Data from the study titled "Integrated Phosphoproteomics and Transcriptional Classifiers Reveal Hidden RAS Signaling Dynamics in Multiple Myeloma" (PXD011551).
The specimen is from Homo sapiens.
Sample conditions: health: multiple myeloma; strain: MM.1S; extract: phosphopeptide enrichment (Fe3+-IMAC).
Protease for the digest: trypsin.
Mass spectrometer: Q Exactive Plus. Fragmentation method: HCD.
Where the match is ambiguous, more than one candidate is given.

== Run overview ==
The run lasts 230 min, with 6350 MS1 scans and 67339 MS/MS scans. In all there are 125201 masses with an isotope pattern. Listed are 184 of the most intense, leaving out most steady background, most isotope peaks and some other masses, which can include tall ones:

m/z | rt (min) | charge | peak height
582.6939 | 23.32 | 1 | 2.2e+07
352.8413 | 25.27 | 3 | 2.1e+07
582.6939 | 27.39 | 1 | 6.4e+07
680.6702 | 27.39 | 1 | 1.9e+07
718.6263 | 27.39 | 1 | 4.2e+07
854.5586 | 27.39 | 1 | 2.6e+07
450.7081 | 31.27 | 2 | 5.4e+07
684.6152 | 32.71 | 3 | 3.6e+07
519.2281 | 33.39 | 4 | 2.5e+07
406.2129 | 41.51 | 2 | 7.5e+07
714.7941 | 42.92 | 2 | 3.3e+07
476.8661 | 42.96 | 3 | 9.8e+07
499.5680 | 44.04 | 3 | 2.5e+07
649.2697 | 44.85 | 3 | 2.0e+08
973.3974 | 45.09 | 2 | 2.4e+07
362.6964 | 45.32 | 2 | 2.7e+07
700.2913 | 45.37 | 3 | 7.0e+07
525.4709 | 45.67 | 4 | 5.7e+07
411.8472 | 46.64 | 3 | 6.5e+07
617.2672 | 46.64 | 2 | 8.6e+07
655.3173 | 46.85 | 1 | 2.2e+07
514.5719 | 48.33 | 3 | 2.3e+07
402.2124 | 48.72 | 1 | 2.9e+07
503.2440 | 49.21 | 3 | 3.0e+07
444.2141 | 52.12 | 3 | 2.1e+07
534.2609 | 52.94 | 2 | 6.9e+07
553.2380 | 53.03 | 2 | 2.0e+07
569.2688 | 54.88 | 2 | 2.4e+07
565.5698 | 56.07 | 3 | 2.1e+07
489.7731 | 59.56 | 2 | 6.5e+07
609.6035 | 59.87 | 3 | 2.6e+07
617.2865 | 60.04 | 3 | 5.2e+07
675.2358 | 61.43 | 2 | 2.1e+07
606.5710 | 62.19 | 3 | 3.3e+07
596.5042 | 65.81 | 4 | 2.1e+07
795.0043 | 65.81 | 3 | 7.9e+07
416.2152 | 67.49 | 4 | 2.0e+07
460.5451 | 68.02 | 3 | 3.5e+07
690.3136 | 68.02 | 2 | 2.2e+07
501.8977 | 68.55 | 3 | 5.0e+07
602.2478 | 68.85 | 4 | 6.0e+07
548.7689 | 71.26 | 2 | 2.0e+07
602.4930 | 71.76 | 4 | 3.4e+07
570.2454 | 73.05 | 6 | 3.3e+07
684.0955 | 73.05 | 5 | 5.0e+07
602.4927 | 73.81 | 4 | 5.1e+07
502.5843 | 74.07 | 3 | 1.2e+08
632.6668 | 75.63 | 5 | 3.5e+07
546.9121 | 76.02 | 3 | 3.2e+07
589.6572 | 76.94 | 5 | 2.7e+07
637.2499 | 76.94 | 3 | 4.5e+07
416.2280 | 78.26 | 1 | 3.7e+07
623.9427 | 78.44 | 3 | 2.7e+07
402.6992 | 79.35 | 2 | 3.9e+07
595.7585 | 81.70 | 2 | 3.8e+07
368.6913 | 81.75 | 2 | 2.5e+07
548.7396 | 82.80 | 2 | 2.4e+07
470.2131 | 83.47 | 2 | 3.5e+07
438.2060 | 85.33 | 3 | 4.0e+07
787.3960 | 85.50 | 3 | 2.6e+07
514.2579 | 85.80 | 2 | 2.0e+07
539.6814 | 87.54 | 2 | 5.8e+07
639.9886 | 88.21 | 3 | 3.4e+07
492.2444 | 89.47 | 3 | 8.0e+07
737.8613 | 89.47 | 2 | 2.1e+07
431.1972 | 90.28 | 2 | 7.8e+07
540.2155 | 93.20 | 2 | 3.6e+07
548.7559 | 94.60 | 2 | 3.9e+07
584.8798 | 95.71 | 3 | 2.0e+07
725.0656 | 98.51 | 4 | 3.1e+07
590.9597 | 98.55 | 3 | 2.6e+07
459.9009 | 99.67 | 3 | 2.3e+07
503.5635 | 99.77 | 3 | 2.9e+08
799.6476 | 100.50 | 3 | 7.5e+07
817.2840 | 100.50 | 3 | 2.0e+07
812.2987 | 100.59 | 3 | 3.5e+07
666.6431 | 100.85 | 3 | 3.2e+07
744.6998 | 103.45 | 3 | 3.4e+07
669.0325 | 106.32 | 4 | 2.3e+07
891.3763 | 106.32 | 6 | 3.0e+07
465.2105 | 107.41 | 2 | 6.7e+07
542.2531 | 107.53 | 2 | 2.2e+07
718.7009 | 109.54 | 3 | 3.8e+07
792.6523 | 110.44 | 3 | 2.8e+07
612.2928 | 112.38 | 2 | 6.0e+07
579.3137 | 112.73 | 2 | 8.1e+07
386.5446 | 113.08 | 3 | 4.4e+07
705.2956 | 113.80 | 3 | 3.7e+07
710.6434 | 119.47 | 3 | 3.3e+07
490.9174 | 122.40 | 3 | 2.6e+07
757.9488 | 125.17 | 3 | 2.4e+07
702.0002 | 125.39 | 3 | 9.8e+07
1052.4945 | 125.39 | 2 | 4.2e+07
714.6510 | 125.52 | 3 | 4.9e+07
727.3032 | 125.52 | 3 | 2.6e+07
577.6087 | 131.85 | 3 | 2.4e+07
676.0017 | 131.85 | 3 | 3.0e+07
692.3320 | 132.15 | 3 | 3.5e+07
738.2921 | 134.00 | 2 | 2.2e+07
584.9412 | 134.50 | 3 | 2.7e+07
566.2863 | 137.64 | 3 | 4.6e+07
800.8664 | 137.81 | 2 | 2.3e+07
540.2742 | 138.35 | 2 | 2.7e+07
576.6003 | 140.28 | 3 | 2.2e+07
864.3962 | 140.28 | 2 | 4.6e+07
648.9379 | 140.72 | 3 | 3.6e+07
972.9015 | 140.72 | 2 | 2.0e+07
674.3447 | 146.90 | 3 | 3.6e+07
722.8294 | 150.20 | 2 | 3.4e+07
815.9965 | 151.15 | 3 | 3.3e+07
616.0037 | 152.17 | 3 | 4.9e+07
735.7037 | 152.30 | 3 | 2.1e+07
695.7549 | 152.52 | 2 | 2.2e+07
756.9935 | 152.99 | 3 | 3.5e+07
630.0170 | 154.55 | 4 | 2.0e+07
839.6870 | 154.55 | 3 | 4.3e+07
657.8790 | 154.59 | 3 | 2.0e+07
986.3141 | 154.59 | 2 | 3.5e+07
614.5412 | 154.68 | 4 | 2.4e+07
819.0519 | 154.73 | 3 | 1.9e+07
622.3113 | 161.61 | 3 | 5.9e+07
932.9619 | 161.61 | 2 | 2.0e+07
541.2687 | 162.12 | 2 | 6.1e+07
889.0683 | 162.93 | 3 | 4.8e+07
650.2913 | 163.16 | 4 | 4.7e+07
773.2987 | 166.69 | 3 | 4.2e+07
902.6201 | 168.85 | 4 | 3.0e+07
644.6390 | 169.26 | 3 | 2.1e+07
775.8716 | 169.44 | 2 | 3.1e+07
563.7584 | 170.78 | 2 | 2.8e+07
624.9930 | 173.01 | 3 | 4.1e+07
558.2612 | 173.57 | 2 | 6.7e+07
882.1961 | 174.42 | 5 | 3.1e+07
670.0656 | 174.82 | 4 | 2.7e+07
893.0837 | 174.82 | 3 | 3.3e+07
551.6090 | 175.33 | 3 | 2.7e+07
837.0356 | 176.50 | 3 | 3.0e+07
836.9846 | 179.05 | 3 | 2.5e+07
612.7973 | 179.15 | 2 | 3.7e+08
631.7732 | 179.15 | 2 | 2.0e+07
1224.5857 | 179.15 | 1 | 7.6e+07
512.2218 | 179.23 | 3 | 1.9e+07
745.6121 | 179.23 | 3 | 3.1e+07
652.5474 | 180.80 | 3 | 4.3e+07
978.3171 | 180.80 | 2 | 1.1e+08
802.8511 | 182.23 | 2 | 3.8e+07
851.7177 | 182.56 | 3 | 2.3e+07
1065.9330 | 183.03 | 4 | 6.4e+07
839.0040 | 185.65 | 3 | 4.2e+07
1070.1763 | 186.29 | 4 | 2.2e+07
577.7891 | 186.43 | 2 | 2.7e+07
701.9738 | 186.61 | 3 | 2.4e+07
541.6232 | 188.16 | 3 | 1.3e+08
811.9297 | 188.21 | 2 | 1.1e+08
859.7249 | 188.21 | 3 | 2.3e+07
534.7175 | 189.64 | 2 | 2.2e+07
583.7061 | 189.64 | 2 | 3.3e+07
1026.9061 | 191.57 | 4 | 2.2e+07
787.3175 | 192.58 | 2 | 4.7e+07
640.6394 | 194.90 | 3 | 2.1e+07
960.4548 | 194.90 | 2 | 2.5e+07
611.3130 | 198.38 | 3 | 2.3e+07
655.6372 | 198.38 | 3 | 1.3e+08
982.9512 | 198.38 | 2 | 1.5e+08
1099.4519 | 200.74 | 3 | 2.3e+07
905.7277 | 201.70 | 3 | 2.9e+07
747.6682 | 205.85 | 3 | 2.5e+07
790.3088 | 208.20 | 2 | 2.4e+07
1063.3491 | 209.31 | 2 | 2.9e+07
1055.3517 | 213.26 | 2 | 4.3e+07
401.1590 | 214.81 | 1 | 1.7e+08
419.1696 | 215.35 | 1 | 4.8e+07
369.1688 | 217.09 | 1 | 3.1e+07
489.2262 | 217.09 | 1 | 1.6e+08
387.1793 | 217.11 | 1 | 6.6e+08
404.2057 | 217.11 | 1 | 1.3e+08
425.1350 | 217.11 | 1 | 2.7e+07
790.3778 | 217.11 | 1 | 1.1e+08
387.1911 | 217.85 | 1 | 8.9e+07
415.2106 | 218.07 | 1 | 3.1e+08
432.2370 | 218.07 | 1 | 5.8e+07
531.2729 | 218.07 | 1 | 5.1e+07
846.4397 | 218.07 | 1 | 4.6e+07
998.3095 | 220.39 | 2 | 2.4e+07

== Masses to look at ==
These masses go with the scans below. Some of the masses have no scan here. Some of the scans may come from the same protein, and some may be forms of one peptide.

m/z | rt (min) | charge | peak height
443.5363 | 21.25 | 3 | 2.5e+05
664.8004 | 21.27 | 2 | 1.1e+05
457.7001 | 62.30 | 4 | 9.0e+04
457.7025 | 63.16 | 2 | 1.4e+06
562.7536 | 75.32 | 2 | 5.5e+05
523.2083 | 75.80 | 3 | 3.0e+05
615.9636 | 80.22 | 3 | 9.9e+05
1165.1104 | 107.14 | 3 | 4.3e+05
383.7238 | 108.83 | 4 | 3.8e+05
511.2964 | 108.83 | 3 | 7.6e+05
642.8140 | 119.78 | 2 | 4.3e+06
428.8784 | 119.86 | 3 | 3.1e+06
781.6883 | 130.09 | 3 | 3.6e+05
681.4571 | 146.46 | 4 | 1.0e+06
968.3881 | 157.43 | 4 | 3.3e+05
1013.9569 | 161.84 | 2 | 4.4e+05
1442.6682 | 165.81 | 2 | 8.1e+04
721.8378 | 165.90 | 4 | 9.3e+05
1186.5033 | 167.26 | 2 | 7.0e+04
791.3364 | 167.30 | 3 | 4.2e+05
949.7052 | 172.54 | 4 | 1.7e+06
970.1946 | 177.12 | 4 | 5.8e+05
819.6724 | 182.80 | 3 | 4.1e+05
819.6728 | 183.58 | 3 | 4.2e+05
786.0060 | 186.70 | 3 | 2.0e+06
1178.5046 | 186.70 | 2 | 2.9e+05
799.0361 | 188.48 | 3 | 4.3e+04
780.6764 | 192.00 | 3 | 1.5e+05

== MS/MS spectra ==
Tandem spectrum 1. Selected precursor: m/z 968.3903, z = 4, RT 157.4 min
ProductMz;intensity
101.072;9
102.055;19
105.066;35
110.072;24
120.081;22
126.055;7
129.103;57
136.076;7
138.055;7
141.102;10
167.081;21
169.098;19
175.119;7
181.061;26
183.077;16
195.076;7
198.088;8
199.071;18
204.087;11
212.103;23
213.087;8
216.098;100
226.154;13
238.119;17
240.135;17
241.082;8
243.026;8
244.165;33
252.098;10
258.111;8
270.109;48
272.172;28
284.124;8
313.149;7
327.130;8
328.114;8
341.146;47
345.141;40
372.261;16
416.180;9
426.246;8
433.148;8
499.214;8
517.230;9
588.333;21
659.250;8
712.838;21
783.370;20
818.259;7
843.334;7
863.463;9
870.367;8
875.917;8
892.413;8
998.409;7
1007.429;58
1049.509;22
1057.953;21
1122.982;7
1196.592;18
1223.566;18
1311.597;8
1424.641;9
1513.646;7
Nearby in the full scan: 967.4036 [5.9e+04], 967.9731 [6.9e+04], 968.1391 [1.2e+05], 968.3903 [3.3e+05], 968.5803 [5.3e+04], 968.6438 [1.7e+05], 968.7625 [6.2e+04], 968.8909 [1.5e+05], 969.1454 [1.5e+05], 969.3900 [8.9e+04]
Interpreted peaks: 244.165 (y2 +PK), 372.261 (y3 +K), 588.333 (y5 +SE), 863.463 (y7 +FQ), 1196.592 (y10 +FGE), 1007.429 (y17 2+), 1057.953 (y18 2+ +T), 216.098 (b2 +SQ), 345.141 (b3 +E), 416.180 (b4 +A), 517.230 (b5 +T), 129.103 (y1-H2O), 226.154 (y2-H2O), 198.088 (b2-H2O), 199.071 (b2-NH3), 327.130 (b3-H2O), 328.114 (b3-NH3), 499.214 (b5-H2O), 659.250 (b6-H2O), 843.334 (b8-H3PO4), 141.102 (internal PA-CO), 169.098 (internal PA), 212.103 (internal PN), 258.111 (internal QE), 313.149 (internal TPN), 341.146 (internal PNE), 433.148 (internal PS[Phospho]PA), 101.072 (imm. Q), 102.055 (imm. E), 120.081 (imm. F)
Assignment: SQEATC[Carbamidomethyl]PS[Phospho]PASSGASQETPNEC[Carbamidomethyl]SDDFGEFQSEKPK with an M+1 precursor (weak); SQEATC[Carbamidomethyl]PSPAS[Phospho]SGASQETPNEC[Carbamidomethyl]SDDFGEFQSEKPK with an M+1 precursor (very weak); SQEATC[Carbamidomethyl]PSPASS[Phospho]GASQETPNEC[Carbamidomethyl]SDDFGEFQSEKPK with an M+1 precursor (very weak); SQEATC[Carbamidomethyl]PSPASSGAS[Phospho]QETPNEC[Carbamidomethyl]SDDFGEFQSEKPK with an M+1 precursor (very weak)
The site of the modification is ambiguous.

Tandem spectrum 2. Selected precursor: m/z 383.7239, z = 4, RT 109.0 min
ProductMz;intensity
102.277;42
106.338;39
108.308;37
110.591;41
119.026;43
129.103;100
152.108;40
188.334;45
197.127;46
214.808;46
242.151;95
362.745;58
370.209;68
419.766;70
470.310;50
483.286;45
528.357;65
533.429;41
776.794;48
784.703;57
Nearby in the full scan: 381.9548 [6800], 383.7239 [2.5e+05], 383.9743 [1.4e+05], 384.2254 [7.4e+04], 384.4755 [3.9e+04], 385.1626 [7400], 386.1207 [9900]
Interpreted peaks: 528.357 (y4), 242.151 (b2 +IQ), 370.209 (b3 +Q), 483.286 (b4 +L), 129.103 (y1-H2O), 362.745 (y6-H3PO4 2+), 419.766 (y7-H3PO4 2+)
Assignment: IQQLLNT[Phospho]LKRPK (very strong)

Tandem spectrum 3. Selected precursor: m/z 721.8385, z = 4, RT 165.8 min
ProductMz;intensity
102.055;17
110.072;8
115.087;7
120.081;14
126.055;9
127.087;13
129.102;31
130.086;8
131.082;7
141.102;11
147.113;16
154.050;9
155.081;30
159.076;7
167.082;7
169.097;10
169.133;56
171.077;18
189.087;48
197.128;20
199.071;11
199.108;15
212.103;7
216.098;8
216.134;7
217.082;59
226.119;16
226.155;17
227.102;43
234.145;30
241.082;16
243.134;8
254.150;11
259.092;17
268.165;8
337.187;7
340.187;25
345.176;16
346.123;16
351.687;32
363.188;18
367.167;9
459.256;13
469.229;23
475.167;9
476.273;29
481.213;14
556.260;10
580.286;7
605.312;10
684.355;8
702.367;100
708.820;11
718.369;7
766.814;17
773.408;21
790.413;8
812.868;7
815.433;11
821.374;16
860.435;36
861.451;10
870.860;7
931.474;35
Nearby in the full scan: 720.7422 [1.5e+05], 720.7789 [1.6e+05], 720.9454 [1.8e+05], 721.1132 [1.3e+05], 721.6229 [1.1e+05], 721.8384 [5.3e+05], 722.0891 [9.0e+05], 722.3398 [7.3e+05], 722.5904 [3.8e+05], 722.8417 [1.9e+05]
Interpreted peaks: 147.113 (y1 +K), 234.145 (y2 +S), 363.188 (y3 +E), 476.273 (y4 +L), 605.312 (y5 +E), 702.367 (y6 +P), 351.687 (y6 2+), 773.408 (y7 +A), 860.435 (y8 +S), 931.474 (y9 +A), 217.082 (b2 +SE), 346.123 (b3 +E), 475.167 (b4 +E), 766.814 (b13 2+), 129.102 (y1-H2O), 130.086 (y1-NH3), 216.134 (y2-H2O), 345.176 (y3-H2O), 684.355 (y6-H2O), 199.071 (b2-H2O), 870.860 (b16-NH3 2+), 189.087 (a2), 127.087 (internal GP-CO), 131.082 (internal AS-CO), 141.102 (internal PA-CO), 155.081 (internal GP), 159.076 (internal AS), 169.097 (internal PA), 169.133 (internal PV-CO), 197.128 (internal PV), 199.108 (internal PE-CO), 212.103 (internal NP), 226.119 (internal PAG), 227.102 (internal PE), 241.082 (internal EE-H2O), 243.134 (internal EL), 254.150 (internal GPV), 259.092 (internal EE), 268.165 (internal PVA), 340.187 (internal PEL), 469.229 (internal PELE), 481.213 (internal THQN), 556.260 (internal PELES), 102.055 (imm. E), 110.072 (imm. H)
Assignment: SEEETS[Phospho]PLVTHQNPAGPVASAPELESK (moderate); SEEET[Phospho]SPLVTHQNPAGPVASAPELESK (very weak); SEEETSPLVT[Phospho]HQNPAGPVASAPELESK (very weak)
The site of the modification is ambiguous.

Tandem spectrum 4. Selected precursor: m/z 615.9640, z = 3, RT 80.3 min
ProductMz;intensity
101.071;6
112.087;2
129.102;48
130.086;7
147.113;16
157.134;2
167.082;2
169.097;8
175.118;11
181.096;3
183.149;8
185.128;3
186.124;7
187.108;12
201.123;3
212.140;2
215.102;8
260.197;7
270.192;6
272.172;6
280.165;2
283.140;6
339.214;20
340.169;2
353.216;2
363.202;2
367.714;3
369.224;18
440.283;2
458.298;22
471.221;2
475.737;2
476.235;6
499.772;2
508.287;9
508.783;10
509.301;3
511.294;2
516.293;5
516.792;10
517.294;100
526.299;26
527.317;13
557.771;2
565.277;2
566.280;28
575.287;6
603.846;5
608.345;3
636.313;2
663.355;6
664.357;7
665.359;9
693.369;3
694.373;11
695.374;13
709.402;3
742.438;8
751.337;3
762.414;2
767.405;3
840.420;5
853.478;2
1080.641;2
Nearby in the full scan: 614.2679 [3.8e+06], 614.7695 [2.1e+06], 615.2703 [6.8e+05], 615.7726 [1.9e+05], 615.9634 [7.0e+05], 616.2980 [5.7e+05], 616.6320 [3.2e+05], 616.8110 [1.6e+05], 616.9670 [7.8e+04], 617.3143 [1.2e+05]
Interpreted peaks: 147.113 (y1 +K), 260.197 (y2 +L), 458.298 (y4 +PT), 840.420 (y7 +SKS[Phospho]), 215.102 (b2 +VD), 129.102 (y1-H2O), 130.086 (y1-NH3), 440.283 (y4-H2O), 527.317 (y5-H3PO4), 742.438 (y7-H3PO4), 475.737 (y8-H2O 2+), 476.235 (y8-NH3 2+), 1080.641 (y10-H3PO4), 767.405 (y14-H3PO4 2+), 187.108 (a2), 101.071 (imm. Q)
Assignment: VDGKTS[Phospho]PIQSKS[Phospho]PTLK (moderate); VDGKT[Phospho]SPIQSKS[Phospho]PTLK (very weak)
The site of the modification is ambiguous.

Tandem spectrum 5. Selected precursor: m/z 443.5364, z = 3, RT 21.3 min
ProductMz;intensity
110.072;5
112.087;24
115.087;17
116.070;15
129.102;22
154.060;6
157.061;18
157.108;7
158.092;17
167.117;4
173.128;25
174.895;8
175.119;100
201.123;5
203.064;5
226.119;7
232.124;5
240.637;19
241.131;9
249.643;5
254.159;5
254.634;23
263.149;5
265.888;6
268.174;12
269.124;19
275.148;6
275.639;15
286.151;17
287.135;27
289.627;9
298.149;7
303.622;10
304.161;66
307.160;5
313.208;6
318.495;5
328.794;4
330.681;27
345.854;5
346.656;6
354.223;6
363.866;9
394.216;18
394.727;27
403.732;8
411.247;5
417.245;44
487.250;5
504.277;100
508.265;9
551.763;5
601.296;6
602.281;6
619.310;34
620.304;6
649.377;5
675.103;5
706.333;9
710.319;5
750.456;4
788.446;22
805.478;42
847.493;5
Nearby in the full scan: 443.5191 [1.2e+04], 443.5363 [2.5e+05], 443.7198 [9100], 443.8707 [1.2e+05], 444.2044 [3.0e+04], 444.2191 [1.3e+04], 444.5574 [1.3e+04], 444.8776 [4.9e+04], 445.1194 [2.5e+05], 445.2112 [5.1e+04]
Interpreted peaks: 175.119 (y1 +R), 304.161 (y2 +E), 417.245 (y3 +I), 504.277 (y4 +S), 619.310 (y5 +D), 706.333 (y6 +S), 157.108 (y1-H2O), 158.092 (y1-NH3), 286.151 (y2-H2O), 287.135 (y2-NH3), 487.250 (y4-NH3), 601.296 (y5-H2O), 602.281 (y5-NH3), 551.763 (y10-H3PO4 2+), 268.174 (b2-NH3), 354.223 (b3-H3PO4), 411.247 (b4-H3PO4), 263.149 (b5-H3PO4 2+), 303.622 (b5-NH3 2+), 173.128 (internal SI-CO), 201.123 (internal SI), 203.064 (internal SD), 112.087 (imm. R-NH3)
Assignment: KRS[Phospho]GNSDSIER (very strong)

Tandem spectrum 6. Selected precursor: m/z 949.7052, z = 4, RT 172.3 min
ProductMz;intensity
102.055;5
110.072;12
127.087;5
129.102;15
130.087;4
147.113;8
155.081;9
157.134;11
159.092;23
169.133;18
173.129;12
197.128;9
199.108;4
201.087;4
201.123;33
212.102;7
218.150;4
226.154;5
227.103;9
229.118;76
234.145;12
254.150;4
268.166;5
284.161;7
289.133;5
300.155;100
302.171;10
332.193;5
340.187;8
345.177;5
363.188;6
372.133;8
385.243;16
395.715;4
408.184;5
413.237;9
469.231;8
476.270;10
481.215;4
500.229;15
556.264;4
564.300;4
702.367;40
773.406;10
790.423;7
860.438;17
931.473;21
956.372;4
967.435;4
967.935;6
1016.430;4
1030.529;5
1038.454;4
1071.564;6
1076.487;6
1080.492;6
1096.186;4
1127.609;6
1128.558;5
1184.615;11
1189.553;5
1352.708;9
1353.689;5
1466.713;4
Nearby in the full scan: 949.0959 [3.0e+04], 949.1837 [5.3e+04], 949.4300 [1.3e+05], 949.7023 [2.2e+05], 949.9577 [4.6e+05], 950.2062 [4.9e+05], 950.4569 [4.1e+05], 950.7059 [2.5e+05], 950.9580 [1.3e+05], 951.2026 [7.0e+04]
Interpreted peaks: 147.113 (y1 +K), 234.145 (y2 +S), 363.188 (y3 +E), 476.270 (y4 +L), 702.367 (y6 +PE), 773.406 (y7 +A), 860.438 (y8 +S), 931.473 (y9 +A), 564.300 (y11 2+ +PV), 1184.615 (y12 +G), 1352.708 (y14 +PA), 1071.564 (y21 2+), 229.118 (b2 +VE), 300.155 (b3 +A), 413.237 (b4 +I), 129.102 (y1-H2O), 130.087 (y1-NH3), 345.177 (y3-H2O), 201.123 (a2), 385.243 (a4), 127.087 (internal GP-CO), 155.081 (internal GP), 169.133 (internal PV-CO), 197.128 (internal PV), 199.108 (internal PE-CO), 201.087 (internal EA), 212.102 (internal PN), 227.103 (internal PE), 254.150 (internal GPV), 268.166 (internal PVA), 289.133 (internal C[Carbamidomethyl]K), 340.187 (internal PEL), 372.133 (internal PNC[Carbamidomethyl]), 469.231 (internal PELE), 481.215 (internal THQN), 500.229 (internal PNC[Carbamidomethyl]K), 556.264 (internal PELES), 102.055 (imm. E), 110.072 (imm. H)
Assignment: VEAIPNC[Carbamidomethyl]KSEEETS[Phospho]PLVTHQNPAGPVASAPELESK (moderate); VEAIPNC[Carbamidomethyl]KS[Phospho]EEETSPLVTHQNPAGPVASAPELESK (very weak); VEAIPNC[Carbamidomethyl]KSEEET[Phospho]SPLVTHQNPAGPVASAPELESK (very weak)
The site of the modification is ambiguous.

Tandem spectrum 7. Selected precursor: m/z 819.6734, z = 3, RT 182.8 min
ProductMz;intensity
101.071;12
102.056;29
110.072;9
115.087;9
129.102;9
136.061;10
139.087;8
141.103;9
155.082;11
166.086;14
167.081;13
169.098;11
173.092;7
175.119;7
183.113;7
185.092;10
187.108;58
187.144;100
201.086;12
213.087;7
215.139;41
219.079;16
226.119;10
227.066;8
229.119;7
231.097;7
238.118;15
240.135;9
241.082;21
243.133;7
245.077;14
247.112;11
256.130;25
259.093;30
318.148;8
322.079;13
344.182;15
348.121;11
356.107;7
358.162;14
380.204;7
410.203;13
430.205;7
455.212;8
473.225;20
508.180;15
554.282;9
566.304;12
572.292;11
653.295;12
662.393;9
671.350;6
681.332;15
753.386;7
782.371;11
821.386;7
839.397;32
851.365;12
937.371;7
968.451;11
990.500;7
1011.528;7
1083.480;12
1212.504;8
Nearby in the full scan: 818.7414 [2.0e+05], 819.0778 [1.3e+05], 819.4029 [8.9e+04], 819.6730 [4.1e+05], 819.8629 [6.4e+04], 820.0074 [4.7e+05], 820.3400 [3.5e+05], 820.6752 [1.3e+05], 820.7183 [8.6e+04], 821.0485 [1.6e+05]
Interpreted peaks: 187.108 (y2 +PA), 508.180 (y5 +PGS[Phospho]), 937.371 (y9), 215.139 (b2 +TL), 344.182 (b3 +E), 473.225 (b4 +E), 572.292 (b5 +V), 169.098 (y2-H2O), 256.130 (y3-H3PO4), 410.203 (y5-H3PO4), 566.304 (y6-H3PO4), 681.332 (y7-H3PO4), 782.371 (y8-H3PO4), 839.397 (y9-H3PO4), 968.451 (y10-H3PO4), 1083.480 (y11-H3PO4), 1212.504 (y12-H3PO4), 455.212 (b4-H2O), 554.282 (b5-H2O), 187.144 (a2), 155.082 (internal PG), 173.092 (internal AE-CO), 201.086 (internal AE), 219.079 (internal M[Oxidation]A), 227.066 (internal ED-H2O), 229.119 (internal EV), 231.097 (internal EE-CO), 241.082 (internal EE-H2O), 243.133 (internal LE), 245.077 (internal ED), 247.112 (internal VM[Oxidation]), 259.093 (internal EE), 318.148 (internal VM[Oxidation]A), 322.079 (internal PGS[Phospho]), 348.121 (internal M[Oxidation]AE), 358.162 (internal EEV), 430.205 (internal GTDR), 102.056 (imm. E)
Assignment: TLEEVVM[Oxidation]AEEEDEGTDRPGS[Phospho]PA (very strong)

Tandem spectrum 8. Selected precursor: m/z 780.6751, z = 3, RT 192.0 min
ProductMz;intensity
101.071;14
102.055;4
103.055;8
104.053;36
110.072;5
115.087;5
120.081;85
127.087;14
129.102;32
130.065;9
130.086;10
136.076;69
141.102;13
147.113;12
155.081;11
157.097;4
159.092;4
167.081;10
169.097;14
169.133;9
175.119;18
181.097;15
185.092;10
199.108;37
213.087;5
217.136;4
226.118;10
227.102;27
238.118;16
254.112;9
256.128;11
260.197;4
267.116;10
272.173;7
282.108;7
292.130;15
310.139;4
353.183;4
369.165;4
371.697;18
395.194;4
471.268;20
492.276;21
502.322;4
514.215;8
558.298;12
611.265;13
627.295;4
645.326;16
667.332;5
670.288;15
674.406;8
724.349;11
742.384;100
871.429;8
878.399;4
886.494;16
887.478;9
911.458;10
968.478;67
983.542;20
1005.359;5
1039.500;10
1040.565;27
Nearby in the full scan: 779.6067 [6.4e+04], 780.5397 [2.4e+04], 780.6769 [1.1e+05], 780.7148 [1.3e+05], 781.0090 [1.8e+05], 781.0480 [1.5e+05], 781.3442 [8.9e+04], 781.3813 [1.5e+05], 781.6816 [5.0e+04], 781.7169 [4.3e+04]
Interpreted peaks: 175.119 (y1 +R), 471.268 (y5), 558.298 (y6 +S), 645.326 (y7 +S), 742.384 (y8 +P), 371.697 (y8 2+), 871.429 (y9 +E), 968.478 (y10 +P), 670.288 (b7-H3PO4), 127.087 (internal PG-CO), 141.102 (internal PA-CO), 155.081 (internal PG), 157.097 (internal PS-CO), 167.081 (internal PS-H2O), 169.097 (internal PA), 185.092 (internal PS), 199.108 (internal PE-CO), 226.118 (internal PGA), 227.102 (internal PE), 238.118 (internal PAS-H2O), 256.128 (internal PAS), 395.194 (internal APEP), 102.055 (imm. E), 104.053 (imm. M), 120.081 (imm. F)
Assignment: SAMDS[Phospho]PVPASMFAPEPSSPGAAR (moderate); S[Phospho]AMDSPVPASMFAPEPSSPGAAR (very weak)
The site of the modification is ambiguous.

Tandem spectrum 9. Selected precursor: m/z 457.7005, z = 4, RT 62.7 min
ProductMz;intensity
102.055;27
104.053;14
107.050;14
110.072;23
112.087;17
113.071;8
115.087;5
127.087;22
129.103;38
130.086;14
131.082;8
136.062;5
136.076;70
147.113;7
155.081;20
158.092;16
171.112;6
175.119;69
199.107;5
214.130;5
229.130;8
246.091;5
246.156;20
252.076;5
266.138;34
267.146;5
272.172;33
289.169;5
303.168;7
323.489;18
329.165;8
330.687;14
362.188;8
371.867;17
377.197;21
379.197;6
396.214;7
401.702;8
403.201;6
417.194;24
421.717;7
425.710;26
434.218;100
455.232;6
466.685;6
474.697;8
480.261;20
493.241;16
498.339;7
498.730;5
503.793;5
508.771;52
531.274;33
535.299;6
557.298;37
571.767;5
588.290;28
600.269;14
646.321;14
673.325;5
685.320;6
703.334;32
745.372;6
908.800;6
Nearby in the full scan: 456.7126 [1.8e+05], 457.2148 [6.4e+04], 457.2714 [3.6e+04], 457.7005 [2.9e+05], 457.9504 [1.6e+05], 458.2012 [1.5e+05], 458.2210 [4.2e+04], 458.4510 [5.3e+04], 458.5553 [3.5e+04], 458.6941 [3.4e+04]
Interpreted peaks: 175.119 (y1 +R), 246.156 (y2 +A), 377.197 (y3 +M), 434.218 (y4 +G), 531.274 (y5 +P), 266.138 (y5 2+), 588.290 (y6 +G), 214.130 (b2 +RG), 474.697 (b8 2+), 158.092 (y1-NH3), 229.130 (y2-NH3), 417.194 (y4-NH3), 303.168 (b6-H3PO4 2+), 425.710 (b8-H3PO4 2+), 571.767 (b10-H3PO4 2+), 600.269 (b11-H3PO4 2+), 127.087 (internal GP-CO), 155.081 (internal GP), 246.091 (internal MN), 102.055 (imm. E), 104.053 (imm. M), 110.072 (imm. H), 112.087 (imm. R-NH3), 136.076 (imm. Y)
Assignment: RGS[Phospho]KGHMNYEGPGMAR (very strong)

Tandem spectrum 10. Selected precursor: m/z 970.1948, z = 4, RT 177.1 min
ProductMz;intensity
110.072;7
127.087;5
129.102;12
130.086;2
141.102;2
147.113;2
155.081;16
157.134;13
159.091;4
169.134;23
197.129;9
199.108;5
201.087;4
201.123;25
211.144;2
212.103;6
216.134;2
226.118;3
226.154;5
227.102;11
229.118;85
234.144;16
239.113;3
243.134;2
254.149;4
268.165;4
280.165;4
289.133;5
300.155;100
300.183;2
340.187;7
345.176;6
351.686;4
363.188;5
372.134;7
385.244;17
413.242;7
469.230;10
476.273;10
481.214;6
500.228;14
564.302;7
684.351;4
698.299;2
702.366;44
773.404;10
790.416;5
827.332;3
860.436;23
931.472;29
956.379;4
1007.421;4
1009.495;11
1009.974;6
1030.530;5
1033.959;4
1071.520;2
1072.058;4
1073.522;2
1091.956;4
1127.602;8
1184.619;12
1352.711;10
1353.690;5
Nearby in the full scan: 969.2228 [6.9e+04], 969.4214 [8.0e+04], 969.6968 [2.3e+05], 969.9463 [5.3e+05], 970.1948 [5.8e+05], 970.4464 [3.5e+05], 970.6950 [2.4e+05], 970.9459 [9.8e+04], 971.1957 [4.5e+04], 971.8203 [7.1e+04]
Interpreted peaks: 147.113 (y1 +K), 234.144 (y2 +S), 363.188 (y3 +E), 476.273 (y4 +L), 702.366 (y6 +PE), 351.686 (y6 2+), 773.404 (y7 +A), 860.436 (y8 +S), 931.472 (y9 +A), 1030.530 (y10 +V), 1127.602 (y11 +P), 564.302 (y11 2+), 1184.619 (y12 +G), 1352.711 (y14 +PA), 229.118 (b2 +VE), 300.155 (b3 +A), 413.242 (b4 +I), 129.102 (y1-H2O), 130.086 (y1-NH3), 216.134 (y2-H2O), 345.176 (y3-H2O), 684.351 (y6-H2O), 201.123 (a2), 385.244 (a4), 127.087 (internal GP-CO), 155.081 (internal GP), 169.134 (internal PV-CO), 197.129 (internal PV), 199.108 (internal PE-CO), 201.087 (internal EA), 211.144 (internal IP), 212.103 (internal PN), 226.118 (internal PAG), 227.102 (internal PE), 239.113 (internal TH), 243.134 (internal EL), 254.149 (internal GPV), 268.165 (internal PVA), 289.133 (internal C[Carbamidomethyl]K), 340.187 (internal PEL), 372.134 (internal PNC[Carbamidomethyl]), 469.230 (internal PELE), 481.214 (internal THQN), 500.228 (internal PNC[Carbamidomethyl]K), 110.072 (imm. H)
Assignment: VEAIPNC[Carbamidomethyl]KS[Phospho]EEETS[Phospho]PLVTHQNPAGPVASAPELESK with an M+2 precursor (very weak); VEAIPNC[Carbamidomethyl]KSEEET[Phospho]S[Phospho]PLVTHQNPAGPVASAPELESK with an M+2 precursor (very weak); VEAIPNC[Carbamidomethyl]KSEEETS[Phospho]PLVT[Phospho]HQNPAGPVASAPELESK with an M+2 precursor (very weak)
The site of the modification is ambiguous.

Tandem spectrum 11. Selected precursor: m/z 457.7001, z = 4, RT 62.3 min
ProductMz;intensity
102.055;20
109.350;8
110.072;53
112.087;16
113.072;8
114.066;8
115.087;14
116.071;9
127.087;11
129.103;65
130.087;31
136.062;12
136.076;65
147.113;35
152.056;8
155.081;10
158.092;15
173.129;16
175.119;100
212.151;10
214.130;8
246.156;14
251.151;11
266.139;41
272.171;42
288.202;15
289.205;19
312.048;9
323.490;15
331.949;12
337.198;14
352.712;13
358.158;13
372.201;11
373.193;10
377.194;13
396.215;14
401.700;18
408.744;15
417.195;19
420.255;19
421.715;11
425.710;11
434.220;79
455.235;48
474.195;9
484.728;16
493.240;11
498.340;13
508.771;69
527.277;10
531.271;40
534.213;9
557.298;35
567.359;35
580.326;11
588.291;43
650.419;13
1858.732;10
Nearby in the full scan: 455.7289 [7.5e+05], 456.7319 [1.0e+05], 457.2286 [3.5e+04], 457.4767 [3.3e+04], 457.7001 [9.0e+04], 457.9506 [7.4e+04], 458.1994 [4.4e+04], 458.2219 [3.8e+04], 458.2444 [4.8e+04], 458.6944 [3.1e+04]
The same precursor as scan 9 and at about the same time. Shared peaks include scan 9's b2, y1, y2, y3, y4, y5, y5 2+ and y6.
Interpreted peaks: 175.119 (y1 +R), 246.156 (y2 +A), 377.194 (y3 +M), 434.220 (y4 +G), 531.271 (y5 +P), 266.139 (y5 2+), 588.291 (y6 +G), 214.130 (b2 +RG), 158.092 (y1-NH3), 417.195 (y4-NH3), 425.710 (b8-H3PO4 2+), 102.055 (imm. E), 110.072 (imm. H), 112.087 (imm. R-NH3), 136.076 (imm. Y)
Assignment: RGS[Phospho]KGHMNYEGPGMAR (strong)

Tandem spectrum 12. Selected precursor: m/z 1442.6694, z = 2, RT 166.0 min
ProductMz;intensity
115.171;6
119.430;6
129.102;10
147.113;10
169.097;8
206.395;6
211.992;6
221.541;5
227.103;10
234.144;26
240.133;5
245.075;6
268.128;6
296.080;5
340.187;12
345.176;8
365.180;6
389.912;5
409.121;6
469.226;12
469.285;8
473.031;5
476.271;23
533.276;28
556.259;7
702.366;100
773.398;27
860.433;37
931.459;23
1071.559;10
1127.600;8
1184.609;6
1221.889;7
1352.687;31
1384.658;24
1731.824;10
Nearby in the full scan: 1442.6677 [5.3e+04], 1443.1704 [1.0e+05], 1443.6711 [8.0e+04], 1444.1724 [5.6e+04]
Interpreted peaks: 147.113 (y1 +K), 234.144 (y2 +S), 476.271 (y4 +LE), 702.366 (y6 +PE), 773.398 (y7 +A), 860.433 (y8 +S), 931.459 (y9 +A), 1127.600 (y11 +PV), 1184.609 (y12 +G), 1352.687 (y14 +PA), 1071.559 (y21 2+), 129.102 (y1-H2O), 345.176 (y3-H2O), 169.097 (internal PA), 227.103 (internal PE), 340.187 (internal PEL), 469.226 (internal PELE), 556.259 (internal PELES)
Assignment: SEEETS[Phospho]PLVTHQNPAGPVASAPELESK (weak); S[Phospho]EEETSPLVTHQNPAGPVASAPELESK (very weak); SEEET[Phospho]SPLVTHQNPAGPVASAPELESK (very weak)
The site of the modification is ambiguous.

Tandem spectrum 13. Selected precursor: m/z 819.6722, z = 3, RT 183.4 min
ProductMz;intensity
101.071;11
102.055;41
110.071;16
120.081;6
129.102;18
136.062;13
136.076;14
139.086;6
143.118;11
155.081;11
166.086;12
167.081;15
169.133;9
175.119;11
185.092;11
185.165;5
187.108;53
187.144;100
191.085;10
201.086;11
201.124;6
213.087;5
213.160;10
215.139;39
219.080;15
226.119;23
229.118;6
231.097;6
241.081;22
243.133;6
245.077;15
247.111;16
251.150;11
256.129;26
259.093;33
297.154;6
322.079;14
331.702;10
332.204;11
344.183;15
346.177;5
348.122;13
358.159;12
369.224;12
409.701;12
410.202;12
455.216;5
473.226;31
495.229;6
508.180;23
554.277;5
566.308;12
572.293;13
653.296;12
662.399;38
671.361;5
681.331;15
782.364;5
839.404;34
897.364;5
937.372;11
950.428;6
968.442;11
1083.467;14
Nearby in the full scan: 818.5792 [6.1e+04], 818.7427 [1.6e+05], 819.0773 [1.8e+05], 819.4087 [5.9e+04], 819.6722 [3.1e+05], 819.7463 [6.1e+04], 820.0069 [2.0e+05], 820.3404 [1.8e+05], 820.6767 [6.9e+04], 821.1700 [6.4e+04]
The same precursor as scan 7. Recurring here: that scan's b2, b3, b4, b5, y2, y5 and y9.
Interpreted peaks: 187.108 (y2 +PA), 508.180 (y5 +PGS[Phospho]), 937.372 (y9), 215.139 (b2 +TL), 344.183 (b3 +E), 473.226 (b4 +E), 572.293 (b5 +V), 671.361 (b6 +V), 256.129 (y3-H3PO4), 410.202 (y5-H3PO4), 566.308 (y6-H3PO4), 681.331 (y7-H3PO4), 839.404 (y9-H3PO4), 968.442 (y10-H3PO4), 1083.467 (y11-H3PO4), 455.216 (b4-H2O), 554.277 (b5-H2O), 187.144 (a2), 155.081 (internal PG), 191.085 (internal M[Oxidation]A-CO), 201.086 (internal AE), 201.124 (internal EV-CO), 219.080 (internal M[Oxidation]A), 229.118 (internal EV), 231.097 (internal EE-CO), 241.081 (internal EE-H2O), 243.133 (internal LE), 245.077 (internal ED), 247.111 (internal VM[Oxidation]), 259.093 (internal EE), 322.079 (internal PGS[Phospho]), 346.177 (internal VVM[Oxidation]), 348.122 (internal M[Oxidation]AE), 358.159 (internal EEV), 102.055 (imm. E)
Assignment: TLEEVVM[Oxidation]AEEEDEGTDRPGS[Phospho]PA (very strong)

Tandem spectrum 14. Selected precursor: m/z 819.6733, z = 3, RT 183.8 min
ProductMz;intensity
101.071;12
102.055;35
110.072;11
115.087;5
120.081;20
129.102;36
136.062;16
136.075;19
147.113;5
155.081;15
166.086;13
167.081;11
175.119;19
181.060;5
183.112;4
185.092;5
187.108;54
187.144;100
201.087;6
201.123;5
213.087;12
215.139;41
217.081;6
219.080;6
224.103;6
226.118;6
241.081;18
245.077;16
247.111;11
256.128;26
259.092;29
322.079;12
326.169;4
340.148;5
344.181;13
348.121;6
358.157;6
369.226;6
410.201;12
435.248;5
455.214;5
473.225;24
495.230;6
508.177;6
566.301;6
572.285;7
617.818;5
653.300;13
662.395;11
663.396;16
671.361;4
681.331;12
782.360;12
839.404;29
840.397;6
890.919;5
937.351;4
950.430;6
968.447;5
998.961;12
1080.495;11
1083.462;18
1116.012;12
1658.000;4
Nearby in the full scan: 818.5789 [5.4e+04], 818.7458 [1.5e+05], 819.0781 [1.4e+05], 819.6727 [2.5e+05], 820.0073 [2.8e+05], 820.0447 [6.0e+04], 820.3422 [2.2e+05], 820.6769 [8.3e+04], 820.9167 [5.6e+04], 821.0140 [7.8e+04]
The same precursor as scan 7. Recurring here: scan 7's b2, b3, b4, y2 and y5.
Interpreted peaks: 187.108 (y2 +PA), 508.177 (y5 +PGS[Phospho]), 215.139 (b2 +TL), 344.181 (b3 +E), 473.225 (b4 +E), 671.361 (b6 +VV), 256.128 (y3-H3PO4), 410.201 (y5-H3PO4), 566.301 (y6-H3PO4), 681.331 (y7-H3PO4), 839.404 (y9-H3PO4), 968.447 (y10-H3PO4), 1083.462 (y11-H3PO4), 326.169 (b3-H2O), 455.214 (b4-H2O), 187.144 (a2), 155.081 (internal PG), 201.087 (internal AE), 217.081 (internal TD), 219.080 (internal M[Oxidation]A), 241.081 (internal EE-H2O), 245.077 (internal ED), 247.111 (internal VM[Oxidation]), 259.092 (internal EE), 322.079 (internal PGS[Phospho]), 348.121 (internal M[Oxidation]AE), 102.055 (imm. E)
Assignment: TLEEVVM[Oxidation]AEEEDEGTDRPGS[Phospho]PA (very strong)

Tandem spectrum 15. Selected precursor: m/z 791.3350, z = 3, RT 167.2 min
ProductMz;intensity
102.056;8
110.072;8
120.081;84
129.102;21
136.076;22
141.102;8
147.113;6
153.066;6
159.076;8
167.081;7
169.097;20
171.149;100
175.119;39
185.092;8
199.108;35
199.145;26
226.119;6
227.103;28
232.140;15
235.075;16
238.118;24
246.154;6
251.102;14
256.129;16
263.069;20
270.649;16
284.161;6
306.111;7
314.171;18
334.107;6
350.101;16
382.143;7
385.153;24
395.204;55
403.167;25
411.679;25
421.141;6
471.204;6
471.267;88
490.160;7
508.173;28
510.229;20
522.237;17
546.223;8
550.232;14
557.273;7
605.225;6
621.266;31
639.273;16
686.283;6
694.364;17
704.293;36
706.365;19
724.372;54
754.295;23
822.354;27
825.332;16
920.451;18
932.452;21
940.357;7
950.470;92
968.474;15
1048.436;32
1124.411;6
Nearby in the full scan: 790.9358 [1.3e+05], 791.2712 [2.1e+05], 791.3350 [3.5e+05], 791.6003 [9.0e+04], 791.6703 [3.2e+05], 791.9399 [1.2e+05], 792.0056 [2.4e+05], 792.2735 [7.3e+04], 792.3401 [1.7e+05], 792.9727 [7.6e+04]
Interpreted peaks: 175.119 (y1 +R), 246.154 (y2 +A), 471.267 (y5 +PGA), 822.354 (y8 +PSS[Phospho]), 411.679 (y8 2+), 1048.436 (y10 +PE), 159.076 (b2 +SA), 306.111 (b3 +M[Oxidation]), 421.141 (b4 +D), 508.173 (b5 +S), 605.225 (b6 +P), 704.293 (b7 +V), 270.649 (y6-H3PO4 2+), 724.372 (y8-H3PO4), 403.167 (y8-NH3 2+), 950.470 (y10-H3PO4), 490.160 (b5-H2O), 686.283 (b7-H2O), 141.102 (internal PA-CO), 167.081 (internal SP-H2O), 169.097 (internal PA), 185.092 (internal SP), 199.108 (internal PE-CO), 226.119 (internal PGA), 227.103 (internal PE), 235.075 (internal SM[Oxidation]), 238.118 (internal PAS-H2O), 256.129 (internal PAS), 263.069 (internal M[Oxidation]D), 284.161 (internal SPV), 334.107 (internal AM[Oxidation]D), 350.101 (internal M[Oxidation]DS), 382.143 (internal SM[Oxidation]F), 550.232 (internal PASM[Oxidation]F), 621.266 (internal PASM[Oxidation]FA), 102.056 (imm. E), 120.081 (imm. F)
Assignment: SAM[Oxidation]DSPVPASM[Oxidation]FAPEPSS[Phospho]PGAAR (strong); SAM[Oxidation]DSPVPASM[Oxidation]FAPEPS[Phospho]SPGAAR (very weak)
The site of the modification is ambiguous.

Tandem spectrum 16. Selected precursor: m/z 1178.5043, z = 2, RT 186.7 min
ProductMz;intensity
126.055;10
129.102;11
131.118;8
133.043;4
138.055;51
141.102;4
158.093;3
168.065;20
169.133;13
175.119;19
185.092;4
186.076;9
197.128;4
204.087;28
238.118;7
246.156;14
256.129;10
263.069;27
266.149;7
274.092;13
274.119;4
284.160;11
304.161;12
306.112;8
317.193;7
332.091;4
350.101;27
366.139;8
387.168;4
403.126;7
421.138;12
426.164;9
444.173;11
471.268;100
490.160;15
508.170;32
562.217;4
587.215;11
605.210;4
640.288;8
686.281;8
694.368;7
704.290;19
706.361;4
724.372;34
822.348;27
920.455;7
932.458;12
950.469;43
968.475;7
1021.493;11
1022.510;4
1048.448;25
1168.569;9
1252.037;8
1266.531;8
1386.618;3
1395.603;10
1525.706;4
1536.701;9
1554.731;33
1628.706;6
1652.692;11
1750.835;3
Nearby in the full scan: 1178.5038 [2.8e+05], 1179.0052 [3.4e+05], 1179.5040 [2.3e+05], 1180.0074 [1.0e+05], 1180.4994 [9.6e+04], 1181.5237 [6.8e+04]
Compared with scan 15, this peptide measures about 15.99 Da lighter. Shared peaks include that scan's b4, b5, b7, y1, y2, y5, y8 and y10.
Interpreted peaks: 175.119 (y1 +R), 246.156 (y2 +A), 317.193 (y3 +A), 471.268 (y5 +PG), 822.348 (y8 +PSS[Phospho]), 1048.448 (y10 +PE), 306.112 (b3 +SAM[Oxidation]), 421.138 (b4 +D), 508.170 (b5 +S), 704.290 (b7 +PV), 158.093 (y1-NH3), 724.372 (y8-H3PO4), 950.469 (y10-H3PO4), 1021.493 (y11-H3PO4), 1168.569 (y12-H3PO4), 1554.731 (y16-H3PO4), 403.126 (b4-H2O), 444.173 (b5-CH4SO), 490.160 (b5-H2O), 587.215 (b6-H2O), 686.281 (b7-H2O), 169.133 (internal PV-CO), 185.092 (internal SP), 197.128 (internal PV), 238.118 (internal PAS-H2O), 256.129 (internal PAS), 263.069 (internal M[Oxidation]D), 266.149 (internal SPV-H2O), 284.160 (internal SPV), 332.091 (internal M[Oxidation]DS-H2O), 350.101 (internal M[Oxidation]DS), 387.168 (internal PASM)
Assignment: SAM[Oxidation]DSPVPASMFAPEPSS[Phospho]PGAAR (strong); SAM[Oxidation]DSPVPASMFAPEPS[Phospho]SPGAAR (very weak)
The site of the modification is ambiguous.

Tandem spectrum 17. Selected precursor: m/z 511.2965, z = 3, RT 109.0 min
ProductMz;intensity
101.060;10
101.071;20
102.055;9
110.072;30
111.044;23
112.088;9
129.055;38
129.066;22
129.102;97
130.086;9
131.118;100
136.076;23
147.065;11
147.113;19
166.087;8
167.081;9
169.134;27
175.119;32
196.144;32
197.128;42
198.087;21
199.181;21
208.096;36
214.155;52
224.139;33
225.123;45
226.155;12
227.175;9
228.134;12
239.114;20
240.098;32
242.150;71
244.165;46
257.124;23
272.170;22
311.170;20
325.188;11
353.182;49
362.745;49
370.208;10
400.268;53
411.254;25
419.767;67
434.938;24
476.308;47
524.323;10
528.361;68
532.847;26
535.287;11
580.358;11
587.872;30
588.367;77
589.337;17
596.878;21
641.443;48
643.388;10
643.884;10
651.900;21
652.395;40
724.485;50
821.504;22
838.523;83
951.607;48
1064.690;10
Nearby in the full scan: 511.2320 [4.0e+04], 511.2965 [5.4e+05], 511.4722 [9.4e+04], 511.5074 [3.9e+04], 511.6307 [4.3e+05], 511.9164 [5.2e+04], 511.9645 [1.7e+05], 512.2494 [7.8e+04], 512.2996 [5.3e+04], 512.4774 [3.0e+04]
The same neutral mass as scan 2, in a different charge state and at about the same time. Shared peaks include scan 2's b2, b3 and y4.
Interpreted peaks: 147.113 (y1 +K), 244.165 (y2 +P), 400.268 (y3 +R), 528.361 (y4 +K), 641.443 (y5 +L), 242.150 (b2 +IQ), 370.208 (b3 +Q), 129.102 (y1-H2O), 130.086 (y1-NH3), 226.155 (y2-H2O), 724.485 (y6-H3PO4), 362.745 (y6-H3PO4 2+), 838.523 (y7-H3PO4), 419.767 (y7-H3PO4 2+), 951.607 (y8-H3PO4), 476.308 (y8-H3PO4 2+), 1064.690 (y9-H3PO4), 532.847 (y9-H3PO4 2+), 596.878 (y10-H3PO4 2+), 224.139 (b2-H2O), 225.123 (b2-NH3), 353.182 (b3-NH3), 214.155 (a2), 199.181 (internal LL-CO), 227.175 (internal LL), 228.134 (internal LN), 257.124 (internal QQ), 101.071 (imm. Q), 112.088 (imm. R-NH3)
Assignment: IQQLLNT[Phospho]LKRPK (very strong)

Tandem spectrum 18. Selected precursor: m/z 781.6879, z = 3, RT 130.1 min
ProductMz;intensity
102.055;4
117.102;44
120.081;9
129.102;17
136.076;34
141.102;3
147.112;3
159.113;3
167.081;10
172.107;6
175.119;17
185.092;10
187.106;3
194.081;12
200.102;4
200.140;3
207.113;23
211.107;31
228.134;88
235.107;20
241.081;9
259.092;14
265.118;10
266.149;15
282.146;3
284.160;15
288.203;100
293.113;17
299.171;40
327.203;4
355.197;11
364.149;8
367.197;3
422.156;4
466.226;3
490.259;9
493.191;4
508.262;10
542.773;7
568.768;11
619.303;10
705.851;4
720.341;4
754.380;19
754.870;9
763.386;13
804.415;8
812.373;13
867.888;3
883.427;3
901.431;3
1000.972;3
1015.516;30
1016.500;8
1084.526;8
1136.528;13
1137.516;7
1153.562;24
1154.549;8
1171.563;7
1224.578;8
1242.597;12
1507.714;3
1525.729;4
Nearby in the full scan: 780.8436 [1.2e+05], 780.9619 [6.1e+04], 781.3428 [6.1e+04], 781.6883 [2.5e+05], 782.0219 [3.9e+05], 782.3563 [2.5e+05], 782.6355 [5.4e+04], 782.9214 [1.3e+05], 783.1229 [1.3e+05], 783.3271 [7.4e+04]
Interpreted peaks: 175.119 (y1 +R), 288.203 (y2 +L), 490.259 (y4 +SD), 619.303 (y5 +E), 804.415 (y7 +GK), 1015.516 (y9 +PN), 508.262 (y9 2+), 812.373 (y15 2+), 228.134 (b2 +VQ), 299.171 (b3 +A), 901.431 (y8-NH3), 542.773 (y10-H3PO4 2+), 1171.563 (y11-H3PO4), 1242.597 (y12-H3PO4), 763.386 (y15-H3PO4 2+), 867.888 (y16-H2O 2+), 211.107 (b2-NH3), 282.146 (b3-NH3), 200.140 (a2), 159.113 (internal SV-CO), 167.081 (internal PS-H2O), 172.107 (internal QA-CO), 185.092 (internal PS), 187.106 (internal SV), 200.102 (internal QA), 207.113 (internal AY-CO), 235.107 (internal AY), 241.081 (internal EE-H2O), 259.092 (internal EE), 265.118 (internal YE-CO), 266.149 (internal PSV-H2O), 284.160 (internal PSV), 293.113 (internal YE), 355.197 (internal PSVA), 364.149 (internal AYE), 422.156 (internal YEE), 493.191 (internal AYEE), 102.055 (imm. E), 136.076 (imm. Y)
Assignment: VQAYEEPSVASS[Phospho]PNGKESDLR (very strong)

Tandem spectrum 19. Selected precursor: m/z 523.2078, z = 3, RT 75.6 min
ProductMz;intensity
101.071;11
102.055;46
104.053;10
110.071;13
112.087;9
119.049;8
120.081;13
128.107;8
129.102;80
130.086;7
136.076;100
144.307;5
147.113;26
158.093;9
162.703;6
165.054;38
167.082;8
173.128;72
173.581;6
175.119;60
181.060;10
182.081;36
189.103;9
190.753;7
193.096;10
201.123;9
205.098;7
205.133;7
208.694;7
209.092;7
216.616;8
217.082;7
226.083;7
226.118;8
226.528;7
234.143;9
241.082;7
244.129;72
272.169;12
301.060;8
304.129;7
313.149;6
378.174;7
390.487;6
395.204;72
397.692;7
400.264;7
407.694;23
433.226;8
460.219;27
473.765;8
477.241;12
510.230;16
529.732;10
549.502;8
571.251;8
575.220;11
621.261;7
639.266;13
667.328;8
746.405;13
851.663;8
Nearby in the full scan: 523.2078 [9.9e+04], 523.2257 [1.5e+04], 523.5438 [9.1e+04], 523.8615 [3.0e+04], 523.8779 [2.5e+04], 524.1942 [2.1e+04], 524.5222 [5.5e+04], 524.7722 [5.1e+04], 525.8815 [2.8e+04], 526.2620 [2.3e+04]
Interpreted peaks: 175.119 (y1 +R), 395.204 (y3 +GY), 510.230 (y4 +D), 639.266 (y5 +E), 244.129 (b2 +KD), 158.093 (y1-NH3), 378.174 (y3-NH3), 621.261 (y5-H2O), 226.118 (b2-H2O), 313.149 (b3-H3PO4), 460.219 (b4-H3PO4), 101.071 (imm. Q), 102.055 (imm. E), 112.087 (imm. R-NH3), 120.081 (imm. F), 136.076 (imm. Y)
Assignment: KDS[Phospho]FQENEDGYR (very strong)

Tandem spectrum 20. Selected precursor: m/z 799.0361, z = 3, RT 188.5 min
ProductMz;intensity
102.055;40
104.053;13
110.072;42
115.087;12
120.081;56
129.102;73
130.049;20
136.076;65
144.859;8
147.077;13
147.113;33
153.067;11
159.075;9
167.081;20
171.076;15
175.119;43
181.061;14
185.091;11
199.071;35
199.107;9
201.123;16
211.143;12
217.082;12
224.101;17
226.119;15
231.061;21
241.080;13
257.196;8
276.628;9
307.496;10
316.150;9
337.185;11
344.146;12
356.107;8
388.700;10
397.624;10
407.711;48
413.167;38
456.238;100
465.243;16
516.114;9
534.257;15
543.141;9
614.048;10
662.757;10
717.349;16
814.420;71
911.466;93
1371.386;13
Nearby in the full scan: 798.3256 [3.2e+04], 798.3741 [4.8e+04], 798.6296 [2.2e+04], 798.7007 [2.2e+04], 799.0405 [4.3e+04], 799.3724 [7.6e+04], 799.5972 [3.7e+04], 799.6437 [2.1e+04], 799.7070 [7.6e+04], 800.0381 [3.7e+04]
Interpreted peaks: 175.119 (y1 +R), 814.420 (y7), 407.711 (y7 2+), 911.466 (y8 +P), 456.238 (y8 2+), 231.061 (b2 +DD), 344.146 (b3 +L), 413.167 (b4-H2O), 316.150 (a3), 159.075 (internal GT), 167.081 (internal PS-H2O), 185.091 (internal PS), 199.107 (internal TP), 201.123 (internal LS), 136.076 (imm. Y)
Assignment: DDLSLYGAS[Phospho]PGLGGTPPSQNNVR (very weak); DDLS[Phospho]LYGASPGLGGTPPSQNNVR (very weak); DDLSLYGASPGLGGT[Phospho]PPSQNNVR (very weak)
The site of the modification is ambiguous.

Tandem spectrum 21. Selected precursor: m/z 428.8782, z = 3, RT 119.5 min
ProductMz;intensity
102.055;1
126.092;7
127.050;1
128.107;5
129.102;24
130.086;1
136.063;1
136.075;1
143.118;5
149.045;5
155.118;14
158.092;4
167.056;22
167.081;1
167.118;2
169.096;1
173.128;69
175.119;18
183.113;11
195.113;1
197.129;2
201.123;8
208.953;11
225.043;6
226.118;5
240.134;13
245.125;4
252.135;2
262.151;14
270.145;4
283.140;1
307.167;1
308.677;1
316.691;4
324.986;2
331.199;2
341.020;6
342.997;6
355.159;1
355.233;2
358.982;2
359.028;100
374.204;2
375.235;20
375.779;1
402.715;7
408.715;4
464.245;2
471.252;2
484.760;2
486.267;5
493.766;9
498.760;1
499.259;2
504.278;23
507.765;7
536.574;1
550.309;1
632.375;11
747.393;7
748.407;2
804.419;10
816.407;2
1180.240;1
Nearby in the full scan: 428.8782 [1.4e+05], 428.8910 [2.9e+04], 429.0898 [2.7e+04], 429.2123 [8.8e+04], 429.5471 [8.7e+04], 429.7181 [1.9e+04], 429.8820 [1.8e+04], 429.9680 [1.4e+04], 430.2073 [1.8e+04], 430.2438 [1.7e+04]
Interpreted peaks: 175.119 (y1 +R), 262.151 (y2 +S), 375.235 (y3 +I), 504.278 (y4 +E), 632.375 (y5 +K), 316.691 (y5 2+), 747.393 (y6 +D), 374.204 (y6 2+), 804.419 (y7 +G), 402.715 (y7 2+), 201.123 (b2 +SL), 158.092 (y1-NH3), 245.125 (y2-NH3), 486.267 (y4-H2O), 493.766 (y9-H3PO4 2+), 550.309 (y10-H3PO4 2+), 183.113 (b2-H2O), 270.145 (b3-H3PO4), 173.128 (a2), 102.055 (imm. E)
Assignment: SLS[Phospho]LGDKEISR (very strong)

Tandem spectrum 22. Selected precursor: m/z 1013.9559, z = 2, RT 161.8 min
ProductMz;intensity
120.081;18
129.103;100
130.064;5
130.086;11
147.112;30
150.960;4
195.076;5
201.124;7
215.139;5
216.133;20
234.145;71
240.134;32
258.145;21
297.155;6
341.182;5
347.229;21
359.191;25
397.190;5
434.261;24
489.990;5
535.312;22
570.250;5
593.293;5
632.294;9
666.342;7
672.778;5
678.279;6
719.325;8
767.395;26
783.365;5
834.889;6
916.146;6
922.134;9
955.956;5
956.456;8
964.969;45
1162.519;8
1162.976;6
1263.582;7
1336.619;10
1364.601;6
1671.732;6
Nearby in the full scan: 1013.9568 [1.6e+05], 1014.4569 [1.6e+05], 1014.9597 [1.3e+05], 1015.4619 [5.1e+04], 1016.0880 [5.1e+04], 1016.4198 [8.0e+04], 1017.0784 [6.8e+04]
Interpreted peaks: 147.112 (y1 +K), 234.145 (y2 +S), 347.229 (y3 +L), 434.261 (y4 +S), 535.312 (y5 +T), 666.342 (y6 +M), 767.395 (y7 +T), 258.145 (b2 +KE), 359.191 (b3 +T), 593.293 (b5 +SF), 129.103 (y1-H2O), 130.086 (y1-NH3), 216.133 (y2-H2O), 240.134 (b2-H2O), 341.182 (b3-H2O), 1263.582 (b12-H3PO4), 672.778 (b12-NH3 2+), 964.969 (parent-H3PO4 2+), 201.124 (internal SL), 215.139 (internal IT), 120.081 (imm. F)
Assignment: KETSFGS[Phospho]SENITMTSLSK (weak); KETSFGSS[Phospho]ENITMTSLSK (weak)
The site of the modification is ambiguous.

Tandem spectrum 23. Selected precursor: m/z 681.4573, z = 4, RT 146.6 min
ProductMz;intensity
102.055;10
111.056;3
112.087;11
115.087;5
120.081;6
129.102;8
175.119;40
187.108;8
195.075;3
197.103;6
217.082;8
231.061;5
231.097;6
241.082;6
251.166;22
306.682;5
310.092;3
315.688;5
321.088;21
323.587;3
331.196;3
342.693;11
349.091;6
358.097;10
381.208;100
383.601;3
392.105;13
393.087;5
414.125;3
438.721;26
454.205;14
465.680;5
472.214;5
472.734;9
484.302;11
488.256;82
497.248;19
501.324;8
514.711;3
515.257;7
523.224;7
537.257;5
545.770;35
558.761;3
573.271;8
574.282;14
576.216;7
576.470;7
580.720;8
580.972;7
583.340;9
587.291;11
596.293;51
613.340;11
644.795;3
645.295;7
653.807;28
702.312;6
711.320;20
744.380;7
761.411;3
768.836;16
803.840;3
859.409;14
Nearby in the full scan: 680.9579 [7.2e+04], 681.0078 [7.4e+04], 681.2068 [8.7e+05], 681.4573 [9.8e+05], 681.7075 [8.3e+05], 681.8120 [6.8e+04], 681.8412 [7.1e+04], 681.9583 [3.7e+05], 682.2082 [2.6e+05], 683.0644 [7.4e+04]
Interpreted peaks: none made
Assignment: unidentified

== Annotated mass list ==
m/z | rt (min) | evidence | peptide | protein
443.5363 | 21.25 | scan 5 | KRS[Phospho]GNSDSIER | APTX
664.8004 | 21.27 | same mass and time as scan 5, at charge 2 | KRS[Phospho]GNSDSIER | APTX
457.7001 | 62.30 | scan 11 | RGS[Phospho]KGHMNYEGPGMAR | WNK1
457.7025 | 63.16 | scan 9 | RGS[Phospho]KGHMNYEGPGMAR | WNK1
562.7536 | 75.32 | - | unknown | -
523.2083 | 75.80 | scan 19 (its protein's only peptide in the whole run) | KDS[Phospho]FQENEDGYR | TUT7 (rests on one peptide)
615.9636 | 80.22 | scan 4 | VDGKTS[Phospho]PIQSKS[Phospho]PTLK (site uncertain) | GAS2
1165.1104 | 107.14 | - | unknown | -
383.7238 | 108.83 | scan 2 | IQQLLNT[Phospho]LKRPK | DIP2B (or a close relative)
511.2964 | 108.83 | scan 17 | IQQLLNT[Phospho]LKRPK | DIP2B (or a close relative)
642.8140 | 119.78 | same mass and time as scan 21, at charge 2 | SLS[Phospho]LGDKEISR | SYNRG
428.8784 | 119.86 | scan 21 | SLS[Phospho]LGDKEISR | SYNRG
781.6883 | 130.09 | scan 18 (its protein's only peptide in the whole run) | VQAYEEPSVASS[Phospho]PNGKESDLR | POP1 (rests on one peptide)
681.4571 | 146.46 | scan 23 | unknown | -
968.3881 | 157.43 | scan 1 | SQEATC[Carbamidomethyl]PS[Phospho]PASSGASQETPNEC[Carbamidomethyl]SDDFGEFQSEKPK with an M+1 precursor (site uncertain) | SYNRG
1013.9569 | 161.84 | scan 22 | KETSFGS[Phospho]SENITMTSLSK (site uncertain) | SYNRG
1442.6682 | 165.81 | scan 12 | SEEETS[Phospho]PLVTHQNPAGPVASAPELESK (site uncertain) | SLC1A4
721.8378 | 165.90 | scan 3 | SEEETS[Phospho]PLVTHQNPAGPVASAPELESK (site uncertain) | SLC1A4
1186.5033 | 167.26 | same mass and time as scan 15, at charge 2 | SAM[Oxidation]DSPVPASM[Oxidation]FAPEPSS[Phospho]PGAAR (site uncertain) | GTPBP1
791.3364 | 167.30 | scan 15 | SAM[Oxidation]DSPVPASM[Oxidation]FAPEPSS[Phospho]PGAAR (site uncertain) | GTPBP1
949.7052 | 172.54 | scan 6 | VEAIPNC[Carbamidomethyl]KSEEETS[Phospho]PLVTHQNPAGPVASAPELESK (site uncertain) | SLC1A4
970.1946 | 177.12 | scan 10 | VEAIPNC[Carbamidomethyl]KS[Phospho]EEETS[Phospho]PLVTHQNPAGPVASAPELESK with an M+2 precursor (only a guess) | SLC1A4, if the peptide is right
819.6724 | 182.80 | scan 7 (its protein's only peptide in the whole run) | TLEEVVM[Oxidation]AEEEDEGTDRPGS[Phospho]PA | SAC3D1 (rests on one peptide)
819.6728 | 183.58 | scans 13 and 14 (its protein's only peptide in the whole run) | TLEEVVM[Oxidation]AEEEDEGTDRPGS[Phospho]PA | SAC3D1 (rests on one peptide)
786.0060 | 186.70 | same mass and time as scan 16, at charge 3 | SAM[Oxidation]DSPVPASMFAPEPSS[Phospho]PGAAR (site uncertain) | GTPBP1
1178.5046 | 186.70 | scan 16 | SAM[Oxidation]DSPVPASMFAPEPSS[Phospho]PGAAR (site uncertain) | GTPBP1
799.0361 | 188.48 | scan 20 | DDLSLYGAS[Phospho]PGLGGTPPSQNNVR (only a guess) | C15orf39, if the peptide is right
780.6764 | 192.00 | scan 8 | SAMDS[Phospho]PVPASMFAPEPSSPGAAR (site uncertain) | GTPBP1

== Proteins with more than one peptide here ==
- Scans 1, 21 and 22: 3 peptides of Synergin gamma (SYNRG, Q9UMZ2). These scans cover residues 929-946, 999-1033 and 1073-1083 of its 1314 residues.
- Scans 3, 6 and 12: 2 peptides of Neutral amino acid transporter A (SLC1A4, P43007). These scans cover residues 494-528 of its 532 residues. Scan 10 may belong here too.